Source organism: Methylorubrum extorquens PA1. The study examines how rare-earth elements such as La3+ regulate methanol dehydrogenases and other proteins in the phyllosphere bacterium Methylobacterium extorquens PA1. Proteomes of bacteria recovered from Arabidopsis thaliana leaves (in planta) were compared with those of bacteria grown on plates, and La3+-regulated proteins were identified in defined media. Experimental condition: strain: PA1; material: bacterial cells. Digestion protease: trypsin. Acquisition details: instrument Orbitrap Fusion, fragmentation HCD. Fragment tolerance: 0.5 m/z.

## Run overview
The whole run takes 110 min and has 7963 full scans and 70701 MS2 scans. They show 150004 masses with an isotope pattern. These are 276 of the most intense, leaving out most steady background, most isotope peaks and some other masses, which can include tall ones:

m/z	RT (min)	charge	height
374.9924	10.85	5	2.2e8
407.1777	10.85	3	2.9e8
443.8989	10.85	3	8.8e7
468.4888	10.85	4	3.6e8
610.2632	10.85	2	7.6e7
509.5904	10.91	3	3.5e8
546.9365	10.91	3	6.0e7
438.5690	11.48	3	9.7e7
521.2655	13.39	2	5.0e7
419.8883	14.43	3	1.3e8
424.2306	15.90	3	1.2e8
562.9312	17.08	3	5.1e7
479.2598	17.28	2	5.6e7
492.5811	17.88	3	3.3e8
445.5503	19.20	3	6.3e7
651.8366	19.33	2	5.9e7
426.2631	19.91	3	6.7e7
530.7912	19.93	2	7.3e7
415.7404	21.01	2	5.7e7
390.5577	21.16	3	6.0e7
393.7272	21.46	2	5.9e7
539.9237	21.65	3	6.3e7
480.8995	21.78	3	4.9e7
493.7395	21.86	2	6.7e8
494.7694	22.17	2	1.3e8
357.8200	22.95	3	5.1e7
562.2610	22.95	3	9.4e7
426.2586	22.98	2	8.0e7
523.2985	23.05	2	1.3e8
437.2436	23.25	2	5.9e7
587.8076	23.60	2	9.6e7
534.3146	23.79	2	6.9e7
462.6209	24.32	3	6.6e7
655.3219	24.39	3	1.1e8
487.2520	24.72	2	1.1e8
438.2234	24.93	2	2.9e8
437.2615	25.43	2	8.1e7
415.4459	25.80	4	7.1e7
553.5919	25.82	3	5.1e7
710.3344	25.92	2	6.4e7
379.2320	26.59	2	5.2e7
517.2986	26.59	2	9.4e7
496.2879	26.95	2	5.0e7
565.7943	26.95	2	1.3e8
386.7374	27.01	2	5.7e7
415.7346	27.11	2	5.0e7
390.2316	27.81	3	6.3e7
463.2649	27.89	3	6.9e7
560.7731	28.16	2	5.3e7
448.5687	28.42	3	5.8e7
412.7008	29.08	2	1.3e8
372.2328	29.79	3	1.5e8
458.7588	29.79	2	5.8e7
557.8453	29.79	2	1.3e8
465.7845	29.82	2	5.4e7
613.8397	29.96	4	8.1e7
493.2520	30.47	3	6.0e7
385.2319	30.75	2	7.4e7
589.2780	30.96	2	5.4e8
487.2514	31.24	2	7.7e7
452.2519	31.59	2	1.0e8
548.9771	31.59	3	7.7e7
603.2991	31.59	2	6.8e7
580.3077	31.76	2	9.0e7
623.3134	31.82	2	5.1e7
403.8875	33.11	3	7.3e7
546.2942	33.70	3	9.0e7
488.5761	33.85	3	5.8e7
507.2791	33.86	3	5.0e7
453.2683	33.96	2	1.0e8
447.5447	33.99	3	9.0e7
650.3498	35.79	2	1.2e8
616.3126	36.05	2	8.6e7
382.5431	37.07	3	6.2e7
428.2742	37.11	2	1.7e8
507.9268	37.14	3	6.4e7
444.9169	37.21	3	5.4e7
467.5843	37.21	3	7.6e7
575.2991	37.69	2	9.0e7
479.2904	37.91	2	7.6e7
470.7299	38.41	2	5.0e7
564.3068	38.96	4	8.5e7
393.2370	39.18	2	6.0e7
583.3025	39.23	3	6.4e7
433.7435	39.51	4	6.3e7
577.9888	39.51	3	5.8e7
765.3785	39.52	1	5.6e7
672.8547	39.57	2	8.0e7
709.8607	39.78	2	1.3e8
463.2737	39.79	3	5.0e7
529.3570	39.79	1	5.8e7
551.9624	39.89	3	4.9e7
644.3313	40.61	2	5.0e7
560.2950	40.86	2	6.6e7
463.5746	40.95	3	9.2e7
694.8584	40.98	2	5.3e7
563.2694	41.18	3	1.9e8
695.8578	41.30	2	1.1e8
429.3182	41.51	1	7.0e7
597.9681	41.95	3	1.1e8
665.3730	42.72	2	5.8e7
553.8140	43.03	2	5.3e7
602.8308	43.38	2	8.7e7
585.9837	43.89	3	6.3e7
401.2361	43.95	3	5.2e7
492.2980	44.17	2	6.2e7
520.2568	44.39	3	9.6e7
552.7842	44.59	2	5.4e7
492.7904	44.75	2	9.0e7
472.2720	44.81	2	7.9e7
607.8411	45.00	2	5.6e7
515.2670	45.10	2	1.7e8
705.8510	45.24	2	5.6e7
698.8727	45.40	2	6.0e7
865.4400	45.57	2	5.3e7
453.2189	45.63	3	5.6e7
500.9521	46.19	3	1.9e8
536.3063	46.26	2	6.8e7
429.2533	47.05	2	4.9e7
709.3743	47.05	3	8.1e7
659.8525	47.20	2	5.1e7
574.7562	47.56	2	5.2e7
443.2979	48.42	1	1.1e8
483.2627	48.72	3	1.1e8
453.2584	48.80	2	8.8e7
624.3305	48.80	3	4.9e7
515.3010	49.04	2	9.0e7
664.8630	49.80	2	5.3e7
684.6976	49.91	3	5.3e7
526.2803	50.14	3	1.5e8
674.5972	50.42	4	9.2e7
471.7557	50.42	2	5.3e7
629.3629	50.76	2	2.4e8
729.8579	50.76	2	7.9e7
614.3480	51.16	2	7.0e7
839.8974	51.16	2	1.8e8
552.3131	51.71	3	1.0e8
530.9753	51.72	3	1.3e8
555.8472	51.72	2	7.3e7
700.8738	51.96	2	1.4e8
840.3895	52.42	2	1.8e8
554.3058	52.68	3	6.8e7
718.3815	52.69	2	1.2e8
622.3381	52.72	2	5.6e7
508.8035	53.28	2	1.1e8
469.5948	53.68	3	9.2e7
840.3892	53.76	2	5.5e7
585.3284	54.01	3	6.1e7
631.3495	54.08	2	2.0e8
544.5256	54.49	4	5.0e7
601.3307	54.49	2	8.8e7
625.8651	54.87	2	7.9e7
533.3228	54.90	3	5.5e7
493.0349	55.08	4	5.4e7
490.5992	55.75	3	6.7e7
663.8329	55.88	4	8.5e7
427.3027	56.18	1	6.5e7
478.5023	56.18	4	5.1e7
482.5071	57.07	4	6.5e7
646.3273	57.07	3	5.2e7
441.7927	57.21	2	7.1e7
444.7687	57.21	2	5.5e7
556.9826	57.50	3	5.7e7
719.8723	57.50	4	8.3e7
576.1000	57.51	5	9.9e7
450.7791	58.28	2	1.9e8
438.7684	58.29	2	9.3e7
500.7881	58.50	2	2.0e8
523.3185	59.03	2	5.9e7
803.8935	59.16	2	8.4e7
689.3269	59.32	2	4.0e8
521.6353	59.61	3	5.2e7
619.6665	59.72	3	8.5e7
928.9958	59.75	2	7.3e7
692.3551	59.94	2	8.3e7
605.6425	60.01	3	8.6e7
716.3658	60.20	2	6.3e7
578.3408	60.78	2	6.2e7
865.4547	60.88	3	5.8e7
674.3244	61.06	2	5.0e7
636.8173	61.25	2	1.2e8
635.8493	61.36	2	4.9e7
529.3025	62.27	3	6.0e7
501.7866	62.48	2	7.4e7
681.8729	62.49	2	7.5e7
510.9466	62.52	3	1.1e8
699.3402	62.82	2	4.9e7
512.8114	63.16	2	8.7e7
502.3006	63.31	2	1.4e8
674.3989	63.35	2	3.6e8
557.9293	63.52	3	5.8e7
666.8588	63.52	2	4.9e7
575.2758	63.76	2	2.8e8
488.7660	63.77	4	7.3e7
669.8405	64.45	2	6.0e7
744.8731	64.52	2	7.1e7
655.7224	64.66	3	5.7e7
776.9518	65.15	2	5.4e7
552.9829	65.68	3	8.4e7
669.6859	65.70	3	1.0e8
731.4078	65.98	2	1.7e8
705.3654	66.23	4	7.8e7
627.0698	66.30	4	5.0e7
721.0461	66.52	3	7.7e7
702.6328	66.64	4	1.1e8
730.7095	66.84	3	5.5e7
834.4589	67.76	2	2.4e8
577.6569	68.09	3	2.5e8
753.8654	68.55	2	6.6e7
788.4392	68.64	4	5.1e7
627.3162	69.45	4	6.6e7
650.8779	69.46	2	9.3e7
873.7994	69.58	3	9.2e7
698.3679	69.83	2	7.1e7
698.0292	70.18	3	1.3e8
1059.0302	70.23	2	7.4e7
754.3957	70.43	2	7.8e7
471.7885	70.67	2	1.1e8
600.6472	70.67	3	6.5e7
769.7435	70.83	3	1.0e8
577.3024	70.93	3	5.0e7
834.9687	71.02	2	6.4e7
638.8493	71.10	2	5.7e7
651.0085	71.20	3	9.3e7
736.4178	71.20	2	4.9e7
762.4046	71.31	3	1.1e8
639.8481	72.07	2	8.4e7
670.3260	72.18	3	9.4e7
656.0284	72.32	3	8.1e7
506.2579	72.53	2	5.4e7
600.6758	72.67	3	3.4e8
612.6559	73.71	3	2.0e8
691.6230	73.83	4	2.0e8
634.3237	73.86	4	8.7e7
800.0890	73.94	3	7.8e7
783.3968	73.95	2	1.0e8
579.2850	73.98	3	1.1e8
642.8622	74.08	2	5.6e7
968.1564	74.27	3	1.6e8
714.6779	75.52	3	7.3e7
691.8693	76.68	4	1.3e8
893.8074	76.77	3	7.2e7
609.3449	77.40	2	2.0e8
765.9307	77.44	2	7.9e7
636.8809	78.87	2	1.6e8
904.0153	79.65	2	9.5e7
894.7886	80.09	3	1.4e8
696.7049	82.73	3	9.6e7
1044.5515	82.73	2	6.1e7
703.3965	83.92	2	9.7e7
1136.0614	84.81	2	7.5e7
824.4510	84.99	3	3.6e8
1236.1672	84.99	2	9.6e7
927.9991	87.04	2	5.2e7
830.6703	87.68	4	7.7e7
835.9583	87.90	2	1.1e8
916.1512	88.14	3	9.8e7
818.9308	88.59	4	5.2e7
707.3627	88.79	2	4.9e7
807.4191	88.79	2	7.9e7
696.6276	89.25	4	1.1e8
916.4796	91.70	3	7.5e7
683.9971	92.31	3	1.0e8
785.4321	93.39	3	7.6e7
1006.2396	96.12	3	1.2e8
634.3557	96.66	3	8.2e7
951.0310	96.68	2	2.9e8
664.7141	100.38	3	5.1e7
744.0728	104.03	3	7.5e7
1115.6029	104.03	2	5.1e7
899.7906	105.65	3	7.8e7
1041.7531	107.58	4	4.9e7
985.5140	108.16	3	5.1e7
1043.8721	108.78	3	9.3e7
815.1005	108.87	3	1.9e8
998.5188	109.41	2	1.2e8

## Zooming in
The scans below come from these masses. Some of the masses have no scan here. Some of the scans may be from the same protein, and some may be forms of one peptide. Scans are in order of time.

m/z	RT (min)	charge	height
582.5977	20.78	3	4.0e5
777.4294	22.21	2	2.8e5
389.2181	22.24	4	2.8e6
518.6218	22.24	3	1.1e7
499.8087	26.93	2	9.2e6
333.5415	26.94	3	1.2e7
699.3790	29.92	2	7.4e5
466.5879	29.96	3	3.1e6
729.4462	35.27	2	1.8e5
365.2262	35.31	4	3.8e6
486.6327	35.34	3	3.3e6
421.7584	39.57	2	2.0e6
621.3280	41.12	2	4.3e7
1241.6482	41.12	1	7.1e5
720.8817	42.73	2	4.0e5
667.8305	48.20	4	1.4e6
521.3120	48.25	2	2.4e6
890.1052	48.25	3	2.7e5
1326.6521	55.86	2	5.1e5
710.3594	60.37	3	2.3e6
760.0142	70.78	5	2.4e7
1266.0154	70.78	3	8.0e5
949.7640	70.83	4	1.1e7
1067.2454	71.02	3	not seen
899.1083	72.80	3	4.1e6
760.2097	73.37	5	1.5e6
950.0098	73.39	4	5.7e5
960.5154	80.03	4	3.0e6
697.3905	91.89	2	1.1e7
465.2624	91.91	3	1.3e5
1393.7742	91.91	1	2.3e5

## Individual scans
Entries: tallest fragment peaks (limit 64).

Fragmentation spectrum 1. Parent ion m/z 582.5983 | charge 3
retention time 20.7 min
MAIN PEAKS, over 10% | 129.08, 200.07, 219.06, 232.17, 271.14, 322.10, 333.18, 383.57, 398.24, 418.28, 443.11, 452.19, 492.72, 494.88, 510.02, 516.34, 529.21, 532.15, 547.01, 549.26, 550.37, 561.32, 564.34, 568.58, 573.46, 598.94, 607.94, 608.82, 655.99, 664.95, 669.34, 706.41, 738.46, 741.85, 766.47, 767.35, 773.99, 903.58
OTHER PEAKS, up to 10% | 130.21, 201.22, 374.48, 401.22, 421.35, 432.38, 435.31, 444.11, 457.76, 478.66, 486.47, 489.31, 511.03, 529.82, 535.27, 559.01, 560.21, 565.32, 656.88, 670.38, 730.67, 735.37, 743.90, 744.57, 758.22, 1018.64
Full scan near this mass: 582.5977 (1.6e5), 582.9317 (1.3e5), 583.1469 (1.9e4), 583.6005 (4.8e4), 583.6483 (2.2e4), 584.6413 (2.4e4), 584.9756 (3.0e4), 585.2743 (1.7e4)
Assignments:
607.94 y_12 2+ or b_11 2+
664.95 y_13 2+ or b_13 2+
516.34 y_15 3+
738.46 y_14 2+
766.47 y_8
773.99 y_15 2+
200.07 b_2
271.14 b_3
418.28 y_4 or b_4
492.72 y_14 3+
532.15 y_6 or b_5
598.94 b_11-H2O 2+ or y_12-H2O 2+
510.02 y_10 2+
903.58 y_9
655.99 b_13-H2O 2+ or y_13-H2O 2+
452.19 y_9 2+
767.35 y_8 isotope
232.17 y_2
383.57 y_8 2+
669.34 y_7
758.22 b_15 2+
1018.64 y_10
Ranking: {"(carb)-GVAM(ox)NPVDHPHGGGEGR": "moderate, 75%"}

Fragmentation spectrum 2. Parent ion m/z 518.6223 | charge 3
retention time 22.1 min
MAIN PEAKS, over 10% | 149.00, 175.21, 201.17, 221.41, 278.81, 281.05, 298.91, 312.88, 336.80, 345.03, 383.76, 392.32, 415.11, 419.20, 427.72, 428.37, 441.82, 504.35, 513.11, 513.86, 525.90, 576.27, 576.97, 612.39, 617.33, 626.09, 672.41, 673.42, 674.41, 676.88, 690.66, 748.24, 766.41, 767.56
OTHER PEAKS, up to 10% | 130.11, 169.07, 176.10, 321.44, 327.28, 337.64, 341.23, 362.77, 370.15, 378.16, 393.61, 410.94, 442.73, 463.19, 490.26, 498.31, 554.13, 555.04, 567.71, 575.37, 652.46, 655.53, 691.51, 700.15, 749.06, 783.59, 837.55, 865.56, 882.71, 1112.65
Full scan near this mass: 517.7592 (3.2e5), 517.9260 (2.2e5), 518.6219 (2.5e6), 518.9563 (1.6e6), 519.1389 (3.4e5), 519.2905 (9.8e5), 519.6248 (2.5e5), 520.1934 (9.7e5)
Assignments:
672.41 y_6
690.66 b_12 2+
513.11 parent-H2O 3+
392.32 b_6 2+
175.21 y_1
673.42 y_6 isotope
336.80 y_6 2+
504.35 y_4
441.82 b_7 2+
612.39 y_11-H2O 2+
278.81 b_4 2+
576.27 b_10 2+
626.09 b_11 2+
525.90 b_9 2+
652.46 b_5-NH3
882.71 b_7
783.59 b_6
1112.65 y_10
490.26 b_8 2+
575.37 y_5
Ranking: {"RRENLNVPATVER": "very high, 99%"}

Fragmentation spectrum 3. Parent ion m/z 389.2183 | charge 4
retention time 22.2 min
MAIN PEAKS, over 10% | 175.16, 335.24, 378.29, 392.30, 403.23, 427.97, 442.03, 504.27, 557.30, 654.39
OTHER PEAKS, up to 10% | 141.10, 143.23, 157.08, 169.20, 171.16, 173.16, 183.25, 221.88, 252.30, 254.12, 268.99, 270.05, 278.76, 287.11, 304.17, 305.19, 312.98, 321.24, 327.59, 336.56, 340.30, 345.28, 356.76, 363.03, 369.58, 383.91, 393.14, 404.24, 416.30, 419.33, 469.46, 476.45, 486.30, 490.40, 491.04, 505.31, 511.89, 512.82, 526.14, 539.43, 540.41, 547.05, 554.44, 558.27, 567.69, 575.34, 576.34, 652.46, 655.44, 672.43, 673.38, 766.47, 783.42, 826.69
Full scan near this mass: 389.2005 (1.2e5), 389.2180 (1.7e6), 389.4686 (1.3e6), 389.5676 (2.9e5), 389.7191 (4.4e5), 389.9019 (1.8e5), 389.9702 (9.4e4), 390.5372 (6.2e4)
Same neutral mass as scan 2, at another charge and at about the same time. Shared peaks include that scan's b_6 2+, b_7 2+, b_8 2+, b_9 2+, y_1, y_4, y_5 and y_6.
Assignments:
392.30 b_6 2+
442.03 b_7 2+
504.27 y_4
175.16 y_1
557.30 y_5-H2O or y_10 2+
335.24 b_5 2+
403.23 y_3
654.39 y_6-H2O
526.14 b_9 2+
304.17 y_2
575.34 y_5
505.31 y_4 isotope
278.76 b_4 2+
490.40 b_8 2+
672.43 y_6
287.11 y_2-NH3
655.44 y_6-H2O isotope
652.46 b_5-NH3
673.38 y_6 isotope
404.24 y_3 isotope
783.42 b_6
Ranking: {"RRENLNVPATVER": "very high, 99%"}

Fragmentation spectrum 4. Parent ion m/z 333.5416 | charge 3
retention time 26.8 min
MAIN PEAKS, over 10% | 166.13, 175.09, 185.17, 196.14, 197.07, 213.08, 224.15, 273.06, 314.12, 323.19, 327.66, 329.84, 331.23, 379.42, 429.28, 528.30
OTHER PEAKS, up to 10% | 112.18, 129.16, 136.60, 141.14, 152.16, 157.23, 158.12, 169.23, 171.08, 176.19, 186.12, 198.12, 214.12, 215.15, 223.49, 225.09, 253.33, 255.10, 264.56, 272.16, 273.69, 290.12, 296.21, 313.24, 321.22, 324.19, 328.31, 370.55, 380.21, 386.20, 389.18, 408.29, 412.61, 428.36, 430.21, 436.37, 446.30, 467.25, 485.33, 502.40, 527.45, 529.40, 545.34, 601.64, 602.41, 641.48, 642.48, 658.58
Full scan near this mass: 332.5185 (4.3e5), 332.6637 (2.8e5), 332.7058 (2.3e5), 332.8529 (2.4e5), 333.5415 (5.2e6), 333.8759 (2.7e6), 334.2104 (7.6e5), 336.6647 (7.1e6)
Assignments:
166.13 y_2 2+
329.84 y_5 2+
379.42 y_6 2+
175.09 y_1
327.66 parent-H2O 3+
273.06 y_4 2+
528.30 y_4-NH3
331.23 y_2
429.28 y_3-NH3
323.19 b_3-H2O
314.12 y_2-NH3
446.30 y_3
545.34 y_4
529.40 y_4-NH3 isotope
Ranking: {"QLVLVDRR": "very high, 99%"}

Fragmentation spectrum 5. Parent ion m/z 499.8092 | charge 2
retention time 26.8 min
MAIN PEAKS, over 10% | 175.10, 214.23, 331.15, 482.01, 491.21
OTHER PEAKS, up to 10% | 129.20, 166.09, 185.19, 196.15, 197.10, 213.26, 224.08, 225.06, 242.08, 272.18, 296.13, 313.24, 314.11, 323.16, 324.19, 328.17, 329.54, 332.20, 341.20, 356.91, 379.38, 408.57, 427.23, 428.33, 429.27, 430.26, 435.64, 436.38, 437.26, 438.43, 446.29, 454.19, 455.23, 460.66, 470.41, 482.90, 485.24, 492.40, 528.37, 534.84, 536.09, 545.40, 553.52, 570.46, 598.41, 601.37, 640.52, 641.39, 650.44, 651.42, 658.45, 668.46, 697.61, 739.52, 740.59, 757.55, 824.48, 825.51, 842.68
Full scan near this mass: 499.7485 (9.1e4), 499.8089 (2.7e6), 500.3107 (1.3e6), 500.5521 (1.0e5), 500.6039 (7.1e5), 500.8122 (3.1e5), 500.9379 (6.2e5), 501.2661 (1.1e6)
Assignments:
491.21 parent-H2O 2+
331.15 y_2
175.10 y_1
214.23 a_2
341.20 b_3
242.08 b_2
313.24 a_3 or y_2-H2O
324.19 b_3-NH3
641.39 y_5-NH3
224.08 b_2-H2O
650.44 b_6-H2O
528.37 y_4-NH3
658.45 y_5
429.27 y_3-NH3
437.26 b_4-NH3
323.16 b_3-H2O
739.52 y_6-H2O
668.46 b_6
454.19 b_4
757.55 y_6
824.48 b_7
553.52 b_5
Ranking: {"QLVLVDRR": "very high, 99%"}

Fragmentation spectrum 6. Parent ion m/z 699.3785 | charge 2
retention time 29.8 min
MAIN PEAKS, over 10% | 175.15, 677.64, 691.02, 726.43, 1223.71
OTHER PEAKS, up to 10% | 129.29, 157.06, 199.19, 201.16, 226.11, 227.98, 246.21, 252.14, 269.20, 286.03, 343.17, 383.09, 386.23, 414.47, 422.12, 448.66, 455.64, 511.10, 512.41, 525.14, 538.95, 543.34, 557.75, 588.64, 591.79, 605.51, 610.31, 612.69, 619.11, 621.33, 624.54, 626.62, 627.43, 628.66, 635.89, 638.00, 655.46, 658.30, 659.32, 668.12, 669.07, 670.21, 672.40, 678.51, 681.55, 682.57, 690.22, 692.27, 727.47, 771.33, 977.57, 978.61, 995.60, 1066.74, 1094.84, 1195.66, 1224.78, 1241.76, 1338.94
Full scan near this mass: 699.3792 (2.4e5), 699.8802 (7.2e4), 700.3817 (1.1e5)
Against scan 2, the neutral mass is about 156.10 Da lighter. Recurring here: scan 2's y_1 and y_6. Moved by the same mass: that scan's b_7 to 726.43 (b_6 here).
Assignments:
175.15 y_1
1223.71 b_11
726.43 b_6
1224.78 b_11 isotope
690.22 parent-H2O 2+
1241.76 y_11
129.29 a_1
655.46 y_6-NH3
672.40 y_6
1195.66 a_11
995.60 b_9
157.06 y_1-H2O
610.31 b_5-NH3
269.20 b_2-NH3
727.47 b_6 isotope
977.57 b_9-H2O
621.33 y_11 2+
Ranking: {"RENLNVPATVER": "very high, 99%"}

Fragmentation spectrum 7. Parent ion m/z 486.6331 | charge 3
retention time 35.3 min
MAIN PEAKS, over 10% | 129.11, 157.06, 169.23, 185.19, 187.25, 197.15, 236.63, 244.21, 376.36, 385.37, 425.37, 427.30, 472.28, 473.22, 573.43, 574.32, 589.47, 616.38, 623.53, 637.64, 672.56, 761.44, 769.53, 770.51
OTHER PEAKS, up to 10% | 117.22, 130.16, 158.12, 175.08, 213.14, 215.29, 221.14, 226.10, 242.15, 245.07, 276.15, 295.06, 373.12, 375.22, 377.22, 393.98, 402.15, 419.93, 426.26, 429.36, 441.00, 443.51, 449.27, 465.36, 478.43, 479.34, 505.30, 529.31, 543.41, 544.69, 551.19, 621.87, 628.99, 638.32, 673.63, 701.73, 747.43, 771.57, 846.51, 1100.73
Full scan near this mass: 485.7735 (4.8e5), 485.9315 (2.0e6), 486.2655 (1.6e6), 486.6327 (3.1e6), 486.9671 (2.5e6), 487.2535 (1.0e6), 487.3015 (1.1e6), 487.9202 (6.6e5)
Assignments:
769.53 y_7
472.28 y_4
573.43 y_5
770.51 y_7 isotope
637.64 y_11 2+
473.22 y_4 isotope
672.56 y_6 or b_6-NH3
185.19 b_2
425.37 y_11 3+
574.32 y_5 isotope
236.63 y_4 2+
376.36 y_7-H2O 2+
449.27 y_8 2+
175.08 y_1
543.41 b_5-H2O
443.51 b_8 2+
375.22 y_3
393.98 b_7 2+
Ranking: {"ALKTFKPVTPSLR": "very high, 99%"}

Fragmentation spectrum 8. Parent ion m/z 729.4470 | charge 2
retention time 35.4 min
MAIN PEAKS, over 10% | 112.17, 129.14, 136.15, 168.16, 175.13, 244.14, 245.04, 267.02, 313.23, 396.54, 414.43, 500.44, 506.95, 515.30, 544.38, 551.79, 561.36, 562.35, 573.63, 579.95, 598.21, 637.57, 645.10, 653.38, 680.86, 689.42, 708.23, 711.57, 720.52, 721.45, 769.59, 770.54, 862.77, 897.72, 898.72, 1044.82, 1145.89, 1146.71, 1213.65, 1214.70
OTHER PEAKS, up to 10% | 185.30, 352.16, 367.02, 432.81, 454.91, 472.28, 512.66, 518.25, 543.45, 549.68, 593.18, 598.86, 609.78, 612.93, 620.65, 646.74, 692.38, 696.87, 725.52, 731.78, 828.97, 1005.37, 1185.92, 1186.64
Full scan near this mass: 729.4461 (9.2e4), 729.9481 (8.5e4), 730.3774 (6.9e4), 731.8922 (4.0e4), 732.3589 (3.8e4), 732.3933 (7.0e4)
Same neutral mass as scan 7, at another charge and at about the same time. Recurring here: scan 7's b_2, y_1, y_4, y_7 and y_11 2+.
Assignments:
769.59 y_7
1044.82 y_9
414.43 b_4
720.52 parent-H2O 2+
1145.89 y_10
561.36 b_5
637.57 y_11 2+
770.54 y_7 isotope
689.42 b_6
175.13 y_1
897.72 y_8
1146.71 y_10 isotope
573.63 y_5 or y_10 2+
313.23 b_3
544.38 b_5-NH3
396.54 b_4-H2O
472.28 y_4
543.45 b_5-H2O
185.30 b_2
Ranking: {"ALKTFKPVTPSLR": "very high, 99%"}

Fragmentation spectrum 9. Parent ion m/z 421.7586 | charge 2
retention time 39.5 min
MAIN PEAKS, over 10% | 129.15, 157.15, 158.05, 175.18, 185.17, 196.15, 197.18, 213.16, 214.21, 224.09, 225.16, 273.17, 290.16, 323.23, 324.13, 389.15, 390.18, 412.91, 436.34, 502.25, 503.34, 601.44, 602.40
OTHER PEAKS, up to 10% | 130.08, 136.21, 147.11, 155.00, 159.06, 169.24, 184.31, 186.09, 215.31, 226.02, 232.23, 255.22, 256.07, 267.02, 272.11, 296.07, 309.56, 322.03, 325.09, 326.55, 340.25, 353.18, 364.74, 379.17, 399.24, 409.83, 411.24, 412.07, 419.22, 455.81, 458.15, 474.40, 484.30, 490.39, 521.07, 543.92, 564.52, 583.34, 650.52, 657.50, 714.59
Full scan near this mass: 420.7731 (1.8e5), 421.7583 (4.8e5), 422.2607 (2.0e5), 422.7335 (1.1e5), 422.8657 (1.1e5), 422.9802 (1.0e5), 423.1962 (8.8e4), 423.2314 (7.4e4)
Compared with scan 4, this peptide measures about 156.10 Da lighter. The peaks in common include scan 4's y_1. Shifted by that mass: that scan's y_3 to 290.16 (y_2 here), y_4 to 389.15 (y_3 here).
Assignments:
502.25 y_4
601.44 y_5
412.91 parent-H2O 2+
175.18 y_1
389.15 y_3
224.09 b_2-H2O
214.21 a_2
290.16 y_2
503.34 y_4 isotope
602.40 y_5 isotope
158.05 y_1-NH3
273.17 y_2-NH3
323.23 b_3-H2O
157.15 y_1-H2O
390.18 y_3 isotope
436.34 b_4-H2O
650.52 b_6-H2O
484.30 y_4-H2O
714.59 y_6
272.11 y_2-H2O
583.34 y_5-H2O
Ranking: {"QLVLVDR": "very high, 99%"}

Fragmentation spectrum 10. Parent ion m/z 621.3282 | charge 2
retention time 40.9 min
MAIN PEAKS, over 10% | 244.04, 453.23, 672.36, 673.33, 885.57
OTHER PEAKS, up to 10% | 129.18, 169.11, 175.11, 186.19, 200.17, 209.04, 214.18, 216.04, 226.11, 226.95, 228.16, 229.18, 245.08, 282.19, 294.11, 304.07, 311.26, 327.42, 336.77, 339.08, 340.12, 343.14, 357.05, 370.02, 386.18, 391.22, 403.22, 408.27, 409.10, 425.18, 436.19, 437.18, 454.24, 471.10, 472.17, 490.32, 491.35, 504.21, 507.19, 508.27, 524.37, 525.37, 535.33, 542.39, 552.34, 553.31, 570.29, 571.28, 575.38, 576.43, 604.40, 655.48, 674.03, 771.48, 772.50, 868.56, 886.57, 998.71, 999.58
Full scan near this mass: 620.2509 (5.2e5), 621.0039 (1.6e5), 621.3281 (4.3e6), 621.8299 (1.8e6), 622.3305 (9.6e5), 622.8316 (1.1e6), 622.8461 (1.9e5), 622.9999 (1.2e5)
Against scan 6, the neutral mass is about 156.10 Da lighter. Shared peaks include that scan's y_1 and y_6. Moved by the same mass: scan 6's b_6 to 570.29 (b_5 here).
Assignments:
672.36 y_6
673.33 y_6 isotope
244.04 b_2
885.57 y_8
453.23 b_4-H2O
339.08 b_3-H2O
226.11 b_2-H2O
552.34 b_5-H2O
771.48 y_7
570.29 b_5
471.10 b_4
175.11 y_1
575.38 y_5
886.57 y_8 isotope
336.77 y_6 2+
772.50 y_7 isotope
998.71 y_9
357.05 b_3
504.21 y_4
542.39 a_5
472.17 b_4 isotope
571.28 b_5 isotope
576.43 y_5 isotope
999.58 y_9 isotope
Ranking: {"ENLNVPATVER": "very high, 99%"}

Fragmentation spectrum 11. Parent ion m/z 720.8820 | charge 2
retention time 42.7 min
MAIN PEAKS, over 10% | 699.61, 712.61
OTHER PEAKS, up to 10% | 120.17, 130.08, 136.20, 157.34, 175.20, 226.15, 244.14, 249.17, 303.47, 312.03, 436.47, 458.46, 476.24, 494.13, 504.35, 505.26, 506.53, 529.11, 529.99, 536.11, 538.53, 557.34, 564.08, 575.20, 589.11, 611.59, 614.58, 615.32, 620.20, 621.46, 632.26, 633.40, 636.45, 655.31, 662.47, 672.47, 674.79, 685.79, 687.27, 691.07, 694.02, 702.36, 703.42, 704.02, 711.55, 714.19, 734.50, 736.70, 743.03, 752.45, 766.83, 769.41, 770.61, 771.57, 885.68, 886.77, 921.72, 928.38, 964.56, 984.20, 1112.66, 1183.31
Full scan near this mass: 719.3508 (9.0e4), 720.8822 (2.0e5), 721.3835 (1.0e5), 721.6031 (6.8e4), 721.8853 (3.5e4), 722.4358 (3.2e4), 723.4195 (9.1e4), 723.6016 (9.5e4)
Compared with scan 6, the neutral mass is about 43.01 Da heavier. Shared peaks include that scan's y_1, y_6 and y_11 2+. Moved by the same mass: that scan's b_6 to 769.41.
Assignments:
175.20 y_1
769.41 b_6
575.20 y_5
885.68 y_8
672.47 y_6
771.57 y_7
504.35 y_4
886.77 y_8 isotope
752.45 b_6-NH3
621.46 y_11 2+
Ranking: {"(carb)-RENLNVPATVER": "moderate, 80%"}

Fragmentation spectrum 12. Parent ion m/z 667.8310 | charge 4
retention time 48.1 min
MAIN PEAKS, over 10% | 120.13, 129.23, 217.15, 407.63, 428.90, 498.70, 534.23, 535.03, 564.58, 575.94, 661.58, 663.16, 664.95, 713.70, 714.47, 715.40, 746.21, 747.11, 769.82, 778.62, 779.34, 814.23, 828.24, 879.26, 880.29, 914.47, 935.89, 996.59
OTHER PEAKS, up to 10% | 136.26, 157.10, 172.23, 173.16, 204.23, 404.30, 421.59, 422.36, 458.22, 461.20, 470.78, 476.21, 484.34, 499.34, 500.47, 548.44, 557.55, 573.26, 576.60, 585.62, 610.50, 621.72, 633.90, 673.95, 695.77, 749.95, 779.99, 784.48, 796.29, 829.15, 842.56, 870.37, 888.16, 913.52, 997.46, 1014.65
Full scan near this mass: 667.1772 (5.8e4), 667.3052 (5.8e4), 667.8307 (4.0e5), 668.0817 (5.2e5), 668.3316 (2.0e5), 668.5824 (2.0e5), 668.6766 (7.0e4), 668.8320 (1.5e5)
Assignments:
778.62 y_7 or y_15 2+
664.95 y_12 2+
714.47 y_13 2+ or b_14 2+
564.58 y_10 2+
120.13 imm(F)
996.59 b_9-H2O
828.24 y_16 2+
129.23 y_1-H2O
557.55 b_10 2+
404.30 y_4
204.23 y_2
913.52 b_8
842.56 b_7
997.46 b_9-H2O isotope
1014.65 b_9
Ranking: {"LVHGQC(cam)FATVGAVSNPDHM(ox)NISLGK": "very high, 98%"}

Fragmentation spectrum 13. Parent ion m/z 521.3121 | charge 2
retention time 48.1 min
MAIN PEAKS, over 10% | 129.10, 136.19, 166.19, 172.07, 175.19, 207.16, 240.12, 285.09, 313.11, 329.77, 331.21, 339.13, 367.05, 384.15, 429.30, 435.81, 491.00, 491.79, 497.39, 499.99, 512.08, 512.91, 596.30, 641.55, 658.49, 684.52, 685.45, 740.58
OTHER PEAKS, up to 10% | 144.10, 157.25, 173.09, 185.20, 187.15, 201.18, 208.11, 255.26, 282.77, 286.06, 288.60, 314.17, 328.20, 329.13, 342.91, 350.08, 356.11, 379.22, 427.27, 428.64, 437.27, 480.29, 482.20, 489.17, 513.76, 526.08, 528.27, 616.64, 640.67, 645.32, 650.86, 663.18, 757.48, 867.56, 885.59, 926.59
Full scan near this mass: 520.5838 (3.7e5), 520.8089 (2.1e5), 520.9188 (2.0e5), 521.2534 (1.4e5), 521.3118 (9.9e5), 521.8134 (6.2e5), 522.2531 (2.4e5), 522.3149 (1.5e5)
Against scan 5, the neutral mass is about 43.01 Da heavier. The peaks in common include scan 5's y_1, y_2, y_5 and y_6. Moved by the same mass: that scan's b_2 to 285.09, b_3 to 384.15, b_4 to 497.39, b_5 to 596.30, b_7 to 867.56.
Assignments:
331.21 y_2
285.09 b_2
384.15 b_3
172.07 b_1
175.19 y_1
497.39 b_4
313.11 y_2-H2O
435.81 y_7 2+
658.49 y_5
596.30 b_5
429.30 y_3-NH3
367.05 b_3-NH3
329.77 y_5 2+
528.27 y_4-NH3
757.48 y_6
356.11 a_3
867.56 b_7
379.22 y_6 2+
480.29 b_4-NH3
144.10 a_1
Ranking: {"(carb)-QLVLVDRR": "high, 90%"}

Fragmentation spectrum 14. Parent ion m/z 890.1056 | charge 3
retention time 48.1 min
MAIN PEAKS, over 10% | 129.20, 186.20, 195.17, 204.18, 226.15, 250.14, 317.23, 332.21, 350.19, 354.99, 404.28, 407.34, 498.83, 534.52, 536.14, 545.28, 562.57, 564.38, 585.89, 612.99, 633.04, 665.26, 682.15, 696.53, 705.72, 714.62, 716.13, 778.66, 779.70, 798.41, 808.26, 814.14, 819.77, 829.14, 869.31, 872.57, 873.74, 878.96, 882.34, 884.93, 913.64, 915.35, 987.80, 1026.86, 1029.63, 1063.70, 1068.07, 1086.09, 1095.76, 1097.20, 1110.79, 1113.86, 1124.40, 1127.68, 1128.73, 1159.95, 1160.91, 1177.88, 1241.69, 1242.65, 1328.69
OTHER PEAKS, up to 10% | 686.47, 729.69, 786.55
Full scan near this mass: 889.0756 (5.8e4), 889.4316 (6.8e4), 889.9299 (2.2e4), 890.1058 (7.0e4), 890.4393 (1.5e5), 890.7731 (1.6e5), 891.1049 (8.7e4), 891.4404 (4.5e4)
The same neutral mass as scan 12, in a different charge state and at about the same time. Shared peaks include scan 12's y_2, y_4 and y_10 2+.
Assignments:
819.77 y_23 3+ or b_16 2+
1127.68 y_10
564.38 y_10 2+
204.18 y_2
1128.73 y_10 isotope
404.28 y_4
350.19 b_3
1159.95 y_22 2+
1241.69 b_12 or y_11
332.21 b_3-H2O
317.23 y_3
585.89 b_11 2+
714.62 y_13 2+ or b_14 2+
987.80 y_19 2+
778.66 y_15 2+
186.20 y_2-H2O
407.34 b_4
195.17 b_2-H2O
1328.69 y_12
Ranking: {"LVHGQC(cam)FATVGAVSNPDHM(ox)NISLGK": "very high, 99%"}

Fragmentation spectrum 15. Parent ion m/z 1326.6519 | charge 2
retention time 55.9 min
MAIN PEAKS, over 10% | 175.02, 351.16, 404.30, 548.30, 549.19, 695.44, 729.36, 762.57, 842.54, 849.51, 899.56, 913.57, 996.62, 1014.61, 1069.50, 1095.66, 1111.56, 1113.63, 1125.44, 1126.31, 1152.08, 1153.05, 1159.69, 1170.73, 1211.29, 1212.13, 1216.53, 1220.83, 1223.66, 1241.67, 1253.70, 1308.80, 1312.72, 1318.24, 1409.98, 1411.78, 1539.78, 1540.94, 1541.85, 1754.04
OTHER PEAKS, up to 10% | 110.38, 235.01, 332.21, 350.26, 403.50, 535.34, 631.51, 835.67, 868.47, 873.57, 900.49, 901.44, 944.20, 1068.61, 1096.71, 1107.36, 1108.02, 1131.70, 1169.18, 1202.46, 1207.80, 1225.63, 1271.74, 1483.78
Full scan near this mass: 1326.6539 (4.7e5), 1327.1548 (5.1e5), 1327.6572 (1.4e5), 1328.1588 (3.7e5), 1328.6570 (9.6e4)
Against scan 12, this peptide measures about 16.01 Da lighter. Shared peaks include scan 12's b_7, b_8 and y_4.
Assignments:
1113.63 b_10
899.56 y_8
1111.56 y_10
1253.70 b_24 2+
1312.72 y_12
1152.08 y_22 2+
996.62 y_9-H2O or b_9-H2O
1220.83 y_23 2+
1539.78 y_15
404.30 y_4
1411.78 y_13
842.54 b_7
1095.66 b_10-H2O
913.57 b_8
762.57 y_7
695.44 b_6
1540.94 y_15 isotope
1241.67 b_12
1170.73 b_11
1754.04 b_17
1541.85 b_15
1223.66 b_12-H2O
1014.61 y_9 or b_9
1225.63 y_11
1096.71 b_10-H2O isotope
350.26 b_3
535.34 b_5
332.21 b_3-H2O
631.51 y_6
1068.61 b_20 2+
900.49 y_8 isotope
868.47 b_17-H2O 2+
Ranking: {"LVHGQC(cam)FATVGAVSNPDHMNISLGK": "very high, 99%"}

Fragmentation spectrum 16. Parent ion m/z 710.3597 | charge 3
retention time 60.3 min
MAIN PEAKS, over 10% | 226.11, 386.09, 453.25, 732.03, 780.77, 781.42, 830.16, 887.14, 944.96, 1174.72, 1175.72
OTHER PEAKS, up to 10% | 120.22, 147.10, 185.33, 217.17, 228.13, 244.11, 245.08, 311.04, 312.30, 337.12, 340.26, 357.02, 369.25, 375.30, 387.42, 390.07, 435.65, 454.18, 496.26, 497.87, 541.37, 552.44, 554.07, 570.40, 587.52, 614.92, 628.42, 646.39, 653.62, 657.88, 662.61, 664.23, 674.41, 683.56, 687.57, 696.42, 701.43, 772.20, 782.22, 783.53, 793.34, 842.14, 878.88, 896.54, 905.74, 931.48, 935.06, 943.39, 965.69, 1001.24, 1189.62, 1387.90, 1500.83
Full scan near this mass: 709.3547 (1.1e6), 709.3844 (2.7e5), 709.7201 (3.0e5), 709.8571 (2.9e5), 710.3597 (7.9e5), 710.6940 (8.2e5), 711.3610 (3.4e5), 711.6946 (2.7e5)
Compared with scan 10, this peptide measures about 887.42 Da heavier. Shared peaks include scan 10's b_2, b_3 and b_5. Shifted by that mass, divided by the ion's charge: that scan's y_6 2+ to 780.77 (y_13 2+ here).
Assignments:
780.77 y_13 2+
386.09 y_3
887.14 y_15 2+
830.16 y_14 2+
226.11 b_2-H2O
453.25 b_4-H2O
732.03 y_12 2+
570.40 b_5
793.34 y_6
587.52 y_9-H2O 2+
244.11 b_2
357.02 b_3
664.23 y_5
943.39 y_16 2+
696.42 y_11 2+
Ranking: {"ENLNVPATVERIEYDPNR": "very high, 99%"}

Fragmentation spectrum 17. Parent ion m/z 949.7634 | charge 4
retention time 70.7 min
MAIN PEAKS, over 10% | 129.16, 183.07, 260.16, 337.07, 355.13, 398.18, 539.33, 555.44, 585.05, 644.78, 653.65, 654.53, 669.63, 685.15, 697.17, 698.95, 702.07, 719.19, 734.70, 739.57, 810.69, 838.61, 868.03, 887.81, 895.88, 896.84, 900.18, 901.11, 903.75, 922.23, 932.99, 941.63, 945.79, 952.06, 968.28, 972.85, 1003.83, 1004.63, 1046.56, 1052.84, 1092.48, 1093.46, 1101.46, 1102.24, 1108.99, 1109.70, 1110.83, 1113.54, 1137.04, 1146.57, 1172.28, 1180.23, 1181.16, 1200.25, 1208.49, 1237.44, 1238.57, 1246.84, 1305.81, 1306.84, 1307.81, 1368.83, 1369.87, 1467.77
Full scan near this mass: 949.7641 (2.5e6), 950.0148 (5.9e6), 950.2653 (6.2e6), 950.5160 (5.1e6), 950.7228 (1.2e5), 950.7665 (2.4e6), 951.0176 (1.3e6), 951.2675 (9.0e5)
Assignments:
653.65 y_12 2+
1003.83 b_21 2+
1101.46 y_22 2+
1305.81 y_12
1306.84 y_12 isotope
1109.70 y_10
734.70 b_15 2+ or y_22 3+
838.61 y_7
685.15 b_14 2+
739.57 y_6
129.16 y_1-H2O
555.44 y_10 2+
932.99 b_19 2+
1108.99 b_23 2+
972.85 y_29 3+
968.28 b_20 2+
1467.77 b_15
702.07 b_22 3+ or y_21 3+
1368.83 b_14
1237.44 b_26-H2O 2+
1369.87 b_14 isotope
1052.84 y_21 2+ or y_9
1137.04 b_35 3+ or b_24 2+
719.19 y_13 2+
Ranking: {"LSPGDKVIAGESVDVKPGNAAPIGSMPVGTIVHNVELK": "very high, 99%"}

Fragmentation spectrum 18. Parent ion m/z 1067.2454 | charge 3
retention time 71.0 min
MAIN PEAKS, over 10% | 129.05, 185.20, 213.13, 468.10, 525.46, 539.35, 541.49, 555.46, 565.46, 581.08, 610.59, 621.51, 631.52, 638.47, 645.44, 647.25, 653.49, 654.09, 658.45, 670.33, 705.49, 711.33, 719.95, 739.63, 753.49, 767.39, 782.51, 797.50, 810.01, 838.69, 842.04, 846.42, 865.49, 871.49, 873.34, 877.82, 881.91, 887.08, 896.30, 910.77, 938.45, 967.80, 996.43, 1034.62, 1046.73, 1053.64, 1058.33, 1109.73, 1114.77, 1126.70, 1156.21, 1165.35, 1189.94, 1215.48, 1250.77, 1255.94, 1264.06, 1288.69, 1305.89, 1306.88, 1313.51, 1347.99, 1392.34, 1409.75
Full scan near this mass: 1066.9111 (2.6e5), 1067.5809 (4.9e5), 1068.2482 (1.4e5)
Assignments:
1305.89 y_12
1306.88 y_12 isotope
653.49 y_12 2+
896.30 y_17 2+
539.35 b_6-H2O
185.20 a_2
938.45 b_20-H2O 2+
753.49 b_16 2+ or b_8-H2O
638.47 b_7-H2O
1109.73 y_10
838.69 y_7 or b_18 2+
1165.35 y_23 2+
881.91 y_26 3+ or b_19 2+
213.13 b_2
555.46 y_10 2+
645.44 y_19 3+
910.77 y_27 3+
810.01 b_17 2+
996.43 b_21 2+ or y_30 3+
739.63 y_6
Ranking: {"VIAGESVDVKPGNAAPIGSMPVGTIVHNVELK at M+1": "moderate, 75%", "VIAGESVDVKPGN(deam)AAPIGSMPVGTIVHNVELK": "very low, 10%"}

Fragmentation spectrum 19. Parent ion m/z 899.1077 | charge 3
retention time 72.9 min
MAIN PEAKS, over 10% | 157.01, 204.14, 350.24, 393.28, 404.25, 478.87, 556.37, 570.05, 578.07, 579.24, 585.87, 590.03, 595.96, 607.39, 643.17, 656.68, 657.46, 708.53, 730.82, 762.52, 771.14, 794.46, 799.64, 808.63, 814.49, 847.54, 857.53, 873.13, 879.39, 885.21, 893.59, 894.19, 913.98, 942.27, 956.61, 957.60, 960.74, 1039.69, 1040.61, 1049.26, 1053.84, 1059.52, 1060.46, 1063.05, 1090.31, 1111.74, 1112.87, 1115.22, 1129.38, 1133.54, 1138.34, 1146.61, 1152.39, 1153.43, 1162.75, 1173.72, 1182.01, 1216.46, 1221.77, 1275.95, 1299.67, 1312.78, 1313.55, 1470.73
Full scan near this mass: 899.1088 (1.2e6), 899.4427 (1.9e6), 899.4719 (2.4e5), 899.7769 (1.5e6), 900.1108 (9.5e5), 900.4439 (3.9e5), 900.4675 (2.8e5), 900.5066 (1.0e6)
Relative to scan 15, this peptide measures about 43.01 Da heavier. Recurring here: that scan's y_4, y_7, y_10, y_12 and y_22 2+. Shifted by that mass, divided by the ion's charge: that scan's b_3 to 393.28, b_7 to 885.21, b_8 to 956.61, b_20 2+ to 1090.31.
Assignments:
814.49 y_23 3+
885.21 b_7
1152.39 y_22 2+
1059.52 y_20 2+
204.14 y_2
762.52 y_7
1111.74 y_10
556.37 y_10 2+
1146.61 b_21 2+
607.39 b_11 2+
404.25 y_4
1090.31 b_20 2+
956.61 b_8
643.17 b_12 2+
1312.78 y_12
478.87 b_8 2+
157.01 b_1
1470.73 b_14
393.28 b_3
Ranking: {"(carb)-LVHGQC(cam)FATVGAVSNPDHMNISLGK": "moderate, 75%"}

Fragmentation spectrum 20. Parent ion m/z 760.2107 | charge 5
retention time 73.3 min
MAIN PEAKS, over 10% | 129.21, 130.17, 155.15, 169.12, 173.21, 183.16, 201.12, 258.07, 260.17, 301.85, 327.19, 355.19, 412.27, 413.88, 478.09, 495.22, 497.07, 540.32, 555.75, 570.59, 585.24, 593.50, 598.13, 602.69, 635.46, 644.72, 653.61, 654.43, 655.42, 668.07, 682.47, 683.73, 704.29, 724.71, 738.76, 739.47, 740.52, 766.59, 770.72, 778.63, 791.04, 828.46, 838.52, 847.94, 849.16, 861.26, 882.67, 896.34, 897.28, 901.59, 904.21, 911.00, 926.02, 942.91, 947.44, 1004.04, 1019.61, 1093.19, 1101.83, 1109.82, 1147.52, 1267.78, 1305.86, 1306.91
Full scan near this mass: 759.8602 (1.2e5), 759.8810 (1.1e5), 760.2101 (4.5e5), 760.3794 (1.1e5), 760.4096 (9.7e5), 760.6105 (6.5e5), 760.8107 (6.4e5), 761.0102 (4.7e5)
Relative to scan 17, the neutral mass is about 0.99 Da heavier. The peaks in common include that scan's b_21 2+, y_6, y_7, y_12, y_12 2+ and y_22 2+.
Assignments:
653.61 y_12 2+
791.04 y_15 2+
129.21 y_1-H2O
201.12 b_2
173.21 a_2
1004.04 b_21 2+
838.52 y_7
1101.83 y_22 2+
183.16 b_2-H2O
739.47 y_6
355.19 b_4
849.16 y_25 3+
1305.86 y_12
301.85 y_5 2+
1306.91 y_12 isotope
911.00 y_27 3+
260.17 y_2
683.73 y_20 3+
Ranking: {"LSPGDKVIAGESVDVKPGN(deam)AAPIGSMPVGTIVHNVELK": "low, 60%"}

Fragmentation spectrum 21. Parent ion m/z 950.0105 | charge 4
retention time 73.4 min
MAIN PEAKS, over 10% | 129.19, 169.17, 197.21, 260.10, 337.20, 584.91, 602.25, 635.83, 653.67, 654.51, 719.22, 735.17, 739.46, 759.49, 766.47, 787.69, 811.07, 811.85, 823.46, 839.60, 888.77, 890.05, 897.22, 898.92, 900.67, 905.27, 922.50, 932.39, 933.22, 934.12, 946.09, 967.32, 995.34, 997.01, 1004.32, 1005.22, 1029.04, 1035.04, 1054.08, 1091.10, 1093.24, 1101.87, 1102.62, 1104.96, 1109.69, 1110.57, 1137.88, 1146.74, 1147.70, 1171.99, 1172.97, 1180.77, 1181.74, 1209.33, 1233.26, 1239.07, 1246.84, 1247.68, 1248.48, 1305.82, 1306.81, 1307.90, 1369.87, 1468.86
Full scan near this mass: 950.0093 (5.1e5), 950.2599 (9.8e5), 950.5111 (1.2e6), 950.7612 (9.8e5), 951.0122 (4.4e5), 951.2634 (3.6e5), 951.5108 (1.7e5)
Compared with scan 17, the neutral mass is about 0.99 Da heavier. The peaks in common include scan 17's b_19 2+, b_21 2+, y_6, y_10, y_12, y_12 2+ and y_22 2+.
Assignments:
653.67 y_12 2+
1004.32 b_21 2+
1101.87 y_22 2+
1305.82 y_12
1246.84 b_26 2+
933.22 b_19 2+
129.19 y_1-H2O
337.20 b_4-H2O
967.32 y_19 2+
1137.88 b_24 2+
602.25 y_5
1109.69 y_10
260.10 y_2
739.46 y_6
Ranking: {"LSPGDKVIAGESVDVKPGN(deam)AAPIGSMPVGTIVHNVELK": "low, 55%"}

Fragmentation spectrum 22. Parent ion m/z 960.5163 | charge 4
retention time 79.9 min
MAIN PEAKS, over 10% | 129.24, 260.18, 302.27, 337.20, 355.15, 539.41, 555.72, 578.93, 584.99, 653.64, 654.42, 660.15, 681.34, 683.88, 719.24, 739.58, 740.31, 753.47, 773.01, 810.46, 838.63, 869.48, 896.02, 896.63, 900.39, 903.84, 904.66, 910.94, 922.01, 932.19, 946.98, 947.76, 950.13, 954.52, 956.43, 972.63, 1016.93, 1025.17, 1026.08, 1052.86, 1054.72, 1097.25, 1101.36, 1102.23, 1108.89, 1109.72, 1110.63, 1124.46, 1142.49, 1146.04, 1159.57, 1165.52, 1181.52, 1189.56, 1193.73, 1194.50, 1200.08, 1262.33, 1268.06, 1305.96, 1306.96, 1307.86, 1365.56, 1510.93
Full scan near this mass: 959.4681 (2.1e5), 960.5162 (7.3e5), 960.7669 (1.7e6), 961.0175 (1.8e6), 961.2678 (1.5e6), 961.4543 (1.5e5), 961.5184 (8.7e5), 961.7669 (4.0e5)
Assignments: nothing assigned
Ranking: unknown

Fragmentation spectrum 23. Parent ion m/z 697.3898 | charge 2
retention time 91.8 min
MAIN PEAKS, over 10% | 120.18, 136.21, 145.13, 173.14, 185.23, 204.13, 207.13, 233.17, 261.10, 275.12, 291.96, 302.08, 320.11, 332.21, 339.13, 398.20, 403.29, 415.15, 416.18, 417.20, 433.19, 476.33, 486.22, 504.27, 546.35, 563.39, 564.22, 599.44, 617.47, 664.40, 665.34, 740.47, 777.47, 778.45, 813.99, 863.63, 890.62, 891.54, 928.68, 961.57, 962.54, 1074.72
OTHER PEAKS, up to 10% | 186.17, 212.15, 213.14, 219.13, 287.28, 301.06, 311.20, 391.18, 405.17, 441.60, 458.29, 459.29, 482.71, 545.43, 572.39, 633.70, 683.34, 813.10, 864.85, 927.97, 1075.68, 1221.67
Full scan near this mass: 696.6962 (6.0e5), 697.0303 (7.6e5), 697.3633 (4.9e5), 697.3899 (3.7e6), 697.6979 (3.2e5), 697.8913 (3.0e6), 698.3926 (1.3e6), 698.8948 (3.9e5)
Assignments:
416.18 y_4
320.11 b_3
961.57 y_9
120.18 imm(F)
777.47 y_7
664.40 y_6
563.39 y_5
890.62 y_8
173.14 b_2
504.27 b_5
486.22 b_5-H2O
145.13 a_2
599.44 b_6-H2O
433.19 b_4
1074.72 y_10
962.54 y_9 isotope
415.15 b_4-H2O
398.20 y_4-H2O
204.13 y_2
617.47 b_6
778.45 y_7 isotope
417.20 y_4 isotope
302.08 b_3-H2O or y_3-NH3
891.54 y_8 isotope
476.33 a_5
665.34 y_6 isotope
564.22 y_5 isotope
546.35 y_5-NH3
1221.67 y_11
301.06 y_3-H2O
545.43 y_5-H2O
405.17 a_4
Ranking: {"TAFIALITFPDGK": "very high, 99%"}

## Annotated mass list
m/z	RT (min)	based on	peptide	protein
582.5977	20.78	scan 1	(carb)-GVAM(ox)NPVDHPHGGGEGR (uncertain)	rplB, if the peptide is right
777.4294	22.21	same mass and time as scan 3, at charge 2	RRENLNVPATVER	rplB
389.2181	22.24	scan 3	RRENLNVPATVER	rplB
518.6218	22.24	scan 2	RRENLNVPATVER	rplB
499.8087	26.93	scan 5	QLVLVDRR	rplB
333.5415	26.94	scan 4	QLVLVDRR	rplB
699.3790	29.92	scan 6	RENLNVPATVER	rplB
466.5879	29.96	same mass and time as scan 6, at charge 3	RENLNVPATVER	rplB
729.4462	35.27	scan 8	ALKTFKPVTPSLR	rplB
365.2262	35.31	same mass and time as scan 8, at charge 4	ALKTFKPVTPSLR	rplB
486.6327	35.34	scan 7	ALKTFKPVTPSLR	rplB
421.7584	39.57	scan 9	QLVLVDR	rplB
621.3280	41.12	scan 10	ENLNVPATVER	rplB
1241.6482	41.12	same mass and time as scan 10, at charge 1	ENLNVPATVER	rplB
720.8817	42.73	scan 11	(carb)-RENLNVPATVER (uncertain)	rplB, if the peptide is right
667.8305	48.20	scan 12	LVHGQC(cam)FATVGAVSNPDHM(ox)NISLGK	rplB
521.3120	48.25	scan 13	(carb)-QLVLVDRR	rplB
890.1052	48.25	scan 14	LVHGQC(cam)FATVGAVSNPDHM(ox)NISLGK	rplB
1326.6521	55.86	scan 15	LVHGQC(cam)FATVGAVSNPDHMNISLGK	rplB
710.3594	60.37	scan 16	ENLNVPATVERIEYDPNR	rplB
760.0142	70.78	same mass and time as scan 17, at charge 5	LSPGDKVIAGESVDVKPGNAAPIGSMPVGTIVHNVELK	rplB
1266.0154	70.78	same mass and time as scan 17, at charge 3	LSPGDKVIAGESVDVKPGNAAPIGSMPVGTIVHNVELK	rplB
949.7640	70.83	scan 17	LSPGDKVIAGESVDVKPGNAAPIGSMPVGTIVHNVELK	rplB
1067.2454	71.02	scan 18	VIAGESVDVKPGNAAPIGSMPVGTIVHNVELK at M+1 (uncertain)	rplB
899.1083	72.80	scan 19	(carb)-LVHGQC(cam)FATVGAVSNPDHMNISLGK (uncertain)	rplB, if the peptide is right
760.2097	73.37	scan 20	LSPGDKVIAGESVDVKPGN(deam)AAPIGSMPVGTIVHNVELK (uncertain)	rplB, if the peptide is right
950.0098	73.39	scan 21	LSPGDKVIAGESVDVKPGN(deam)AAPIGSMPVGTIVHNVELK (uncertain)	rplB, if the peptide is right
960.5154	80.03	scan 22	not assigned	-
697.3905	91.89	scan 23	TAFIALITFPDGK	rplB
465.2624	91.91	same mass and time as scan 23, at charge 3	TAFIALITFPDGK	rplB
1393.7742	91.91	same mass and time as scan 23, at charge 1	TAFIALITFPDGK	rplB

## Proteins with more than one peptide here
- Scans 2, 3, 4, 5, 6, 7, 8, 9, 10, 12, 13, 14, 15, 16, 17, 18 and 23: 11 peptides of Large ribosomal subunit protein uL2 (rplB, A9W4Q4, Methylorubrum extorquens). These scans cover residues 2-22, 69-101, 111-148 and 184-208 of its 278 residues. Scans 1, 11, 19, 20 and 21 may belong here too.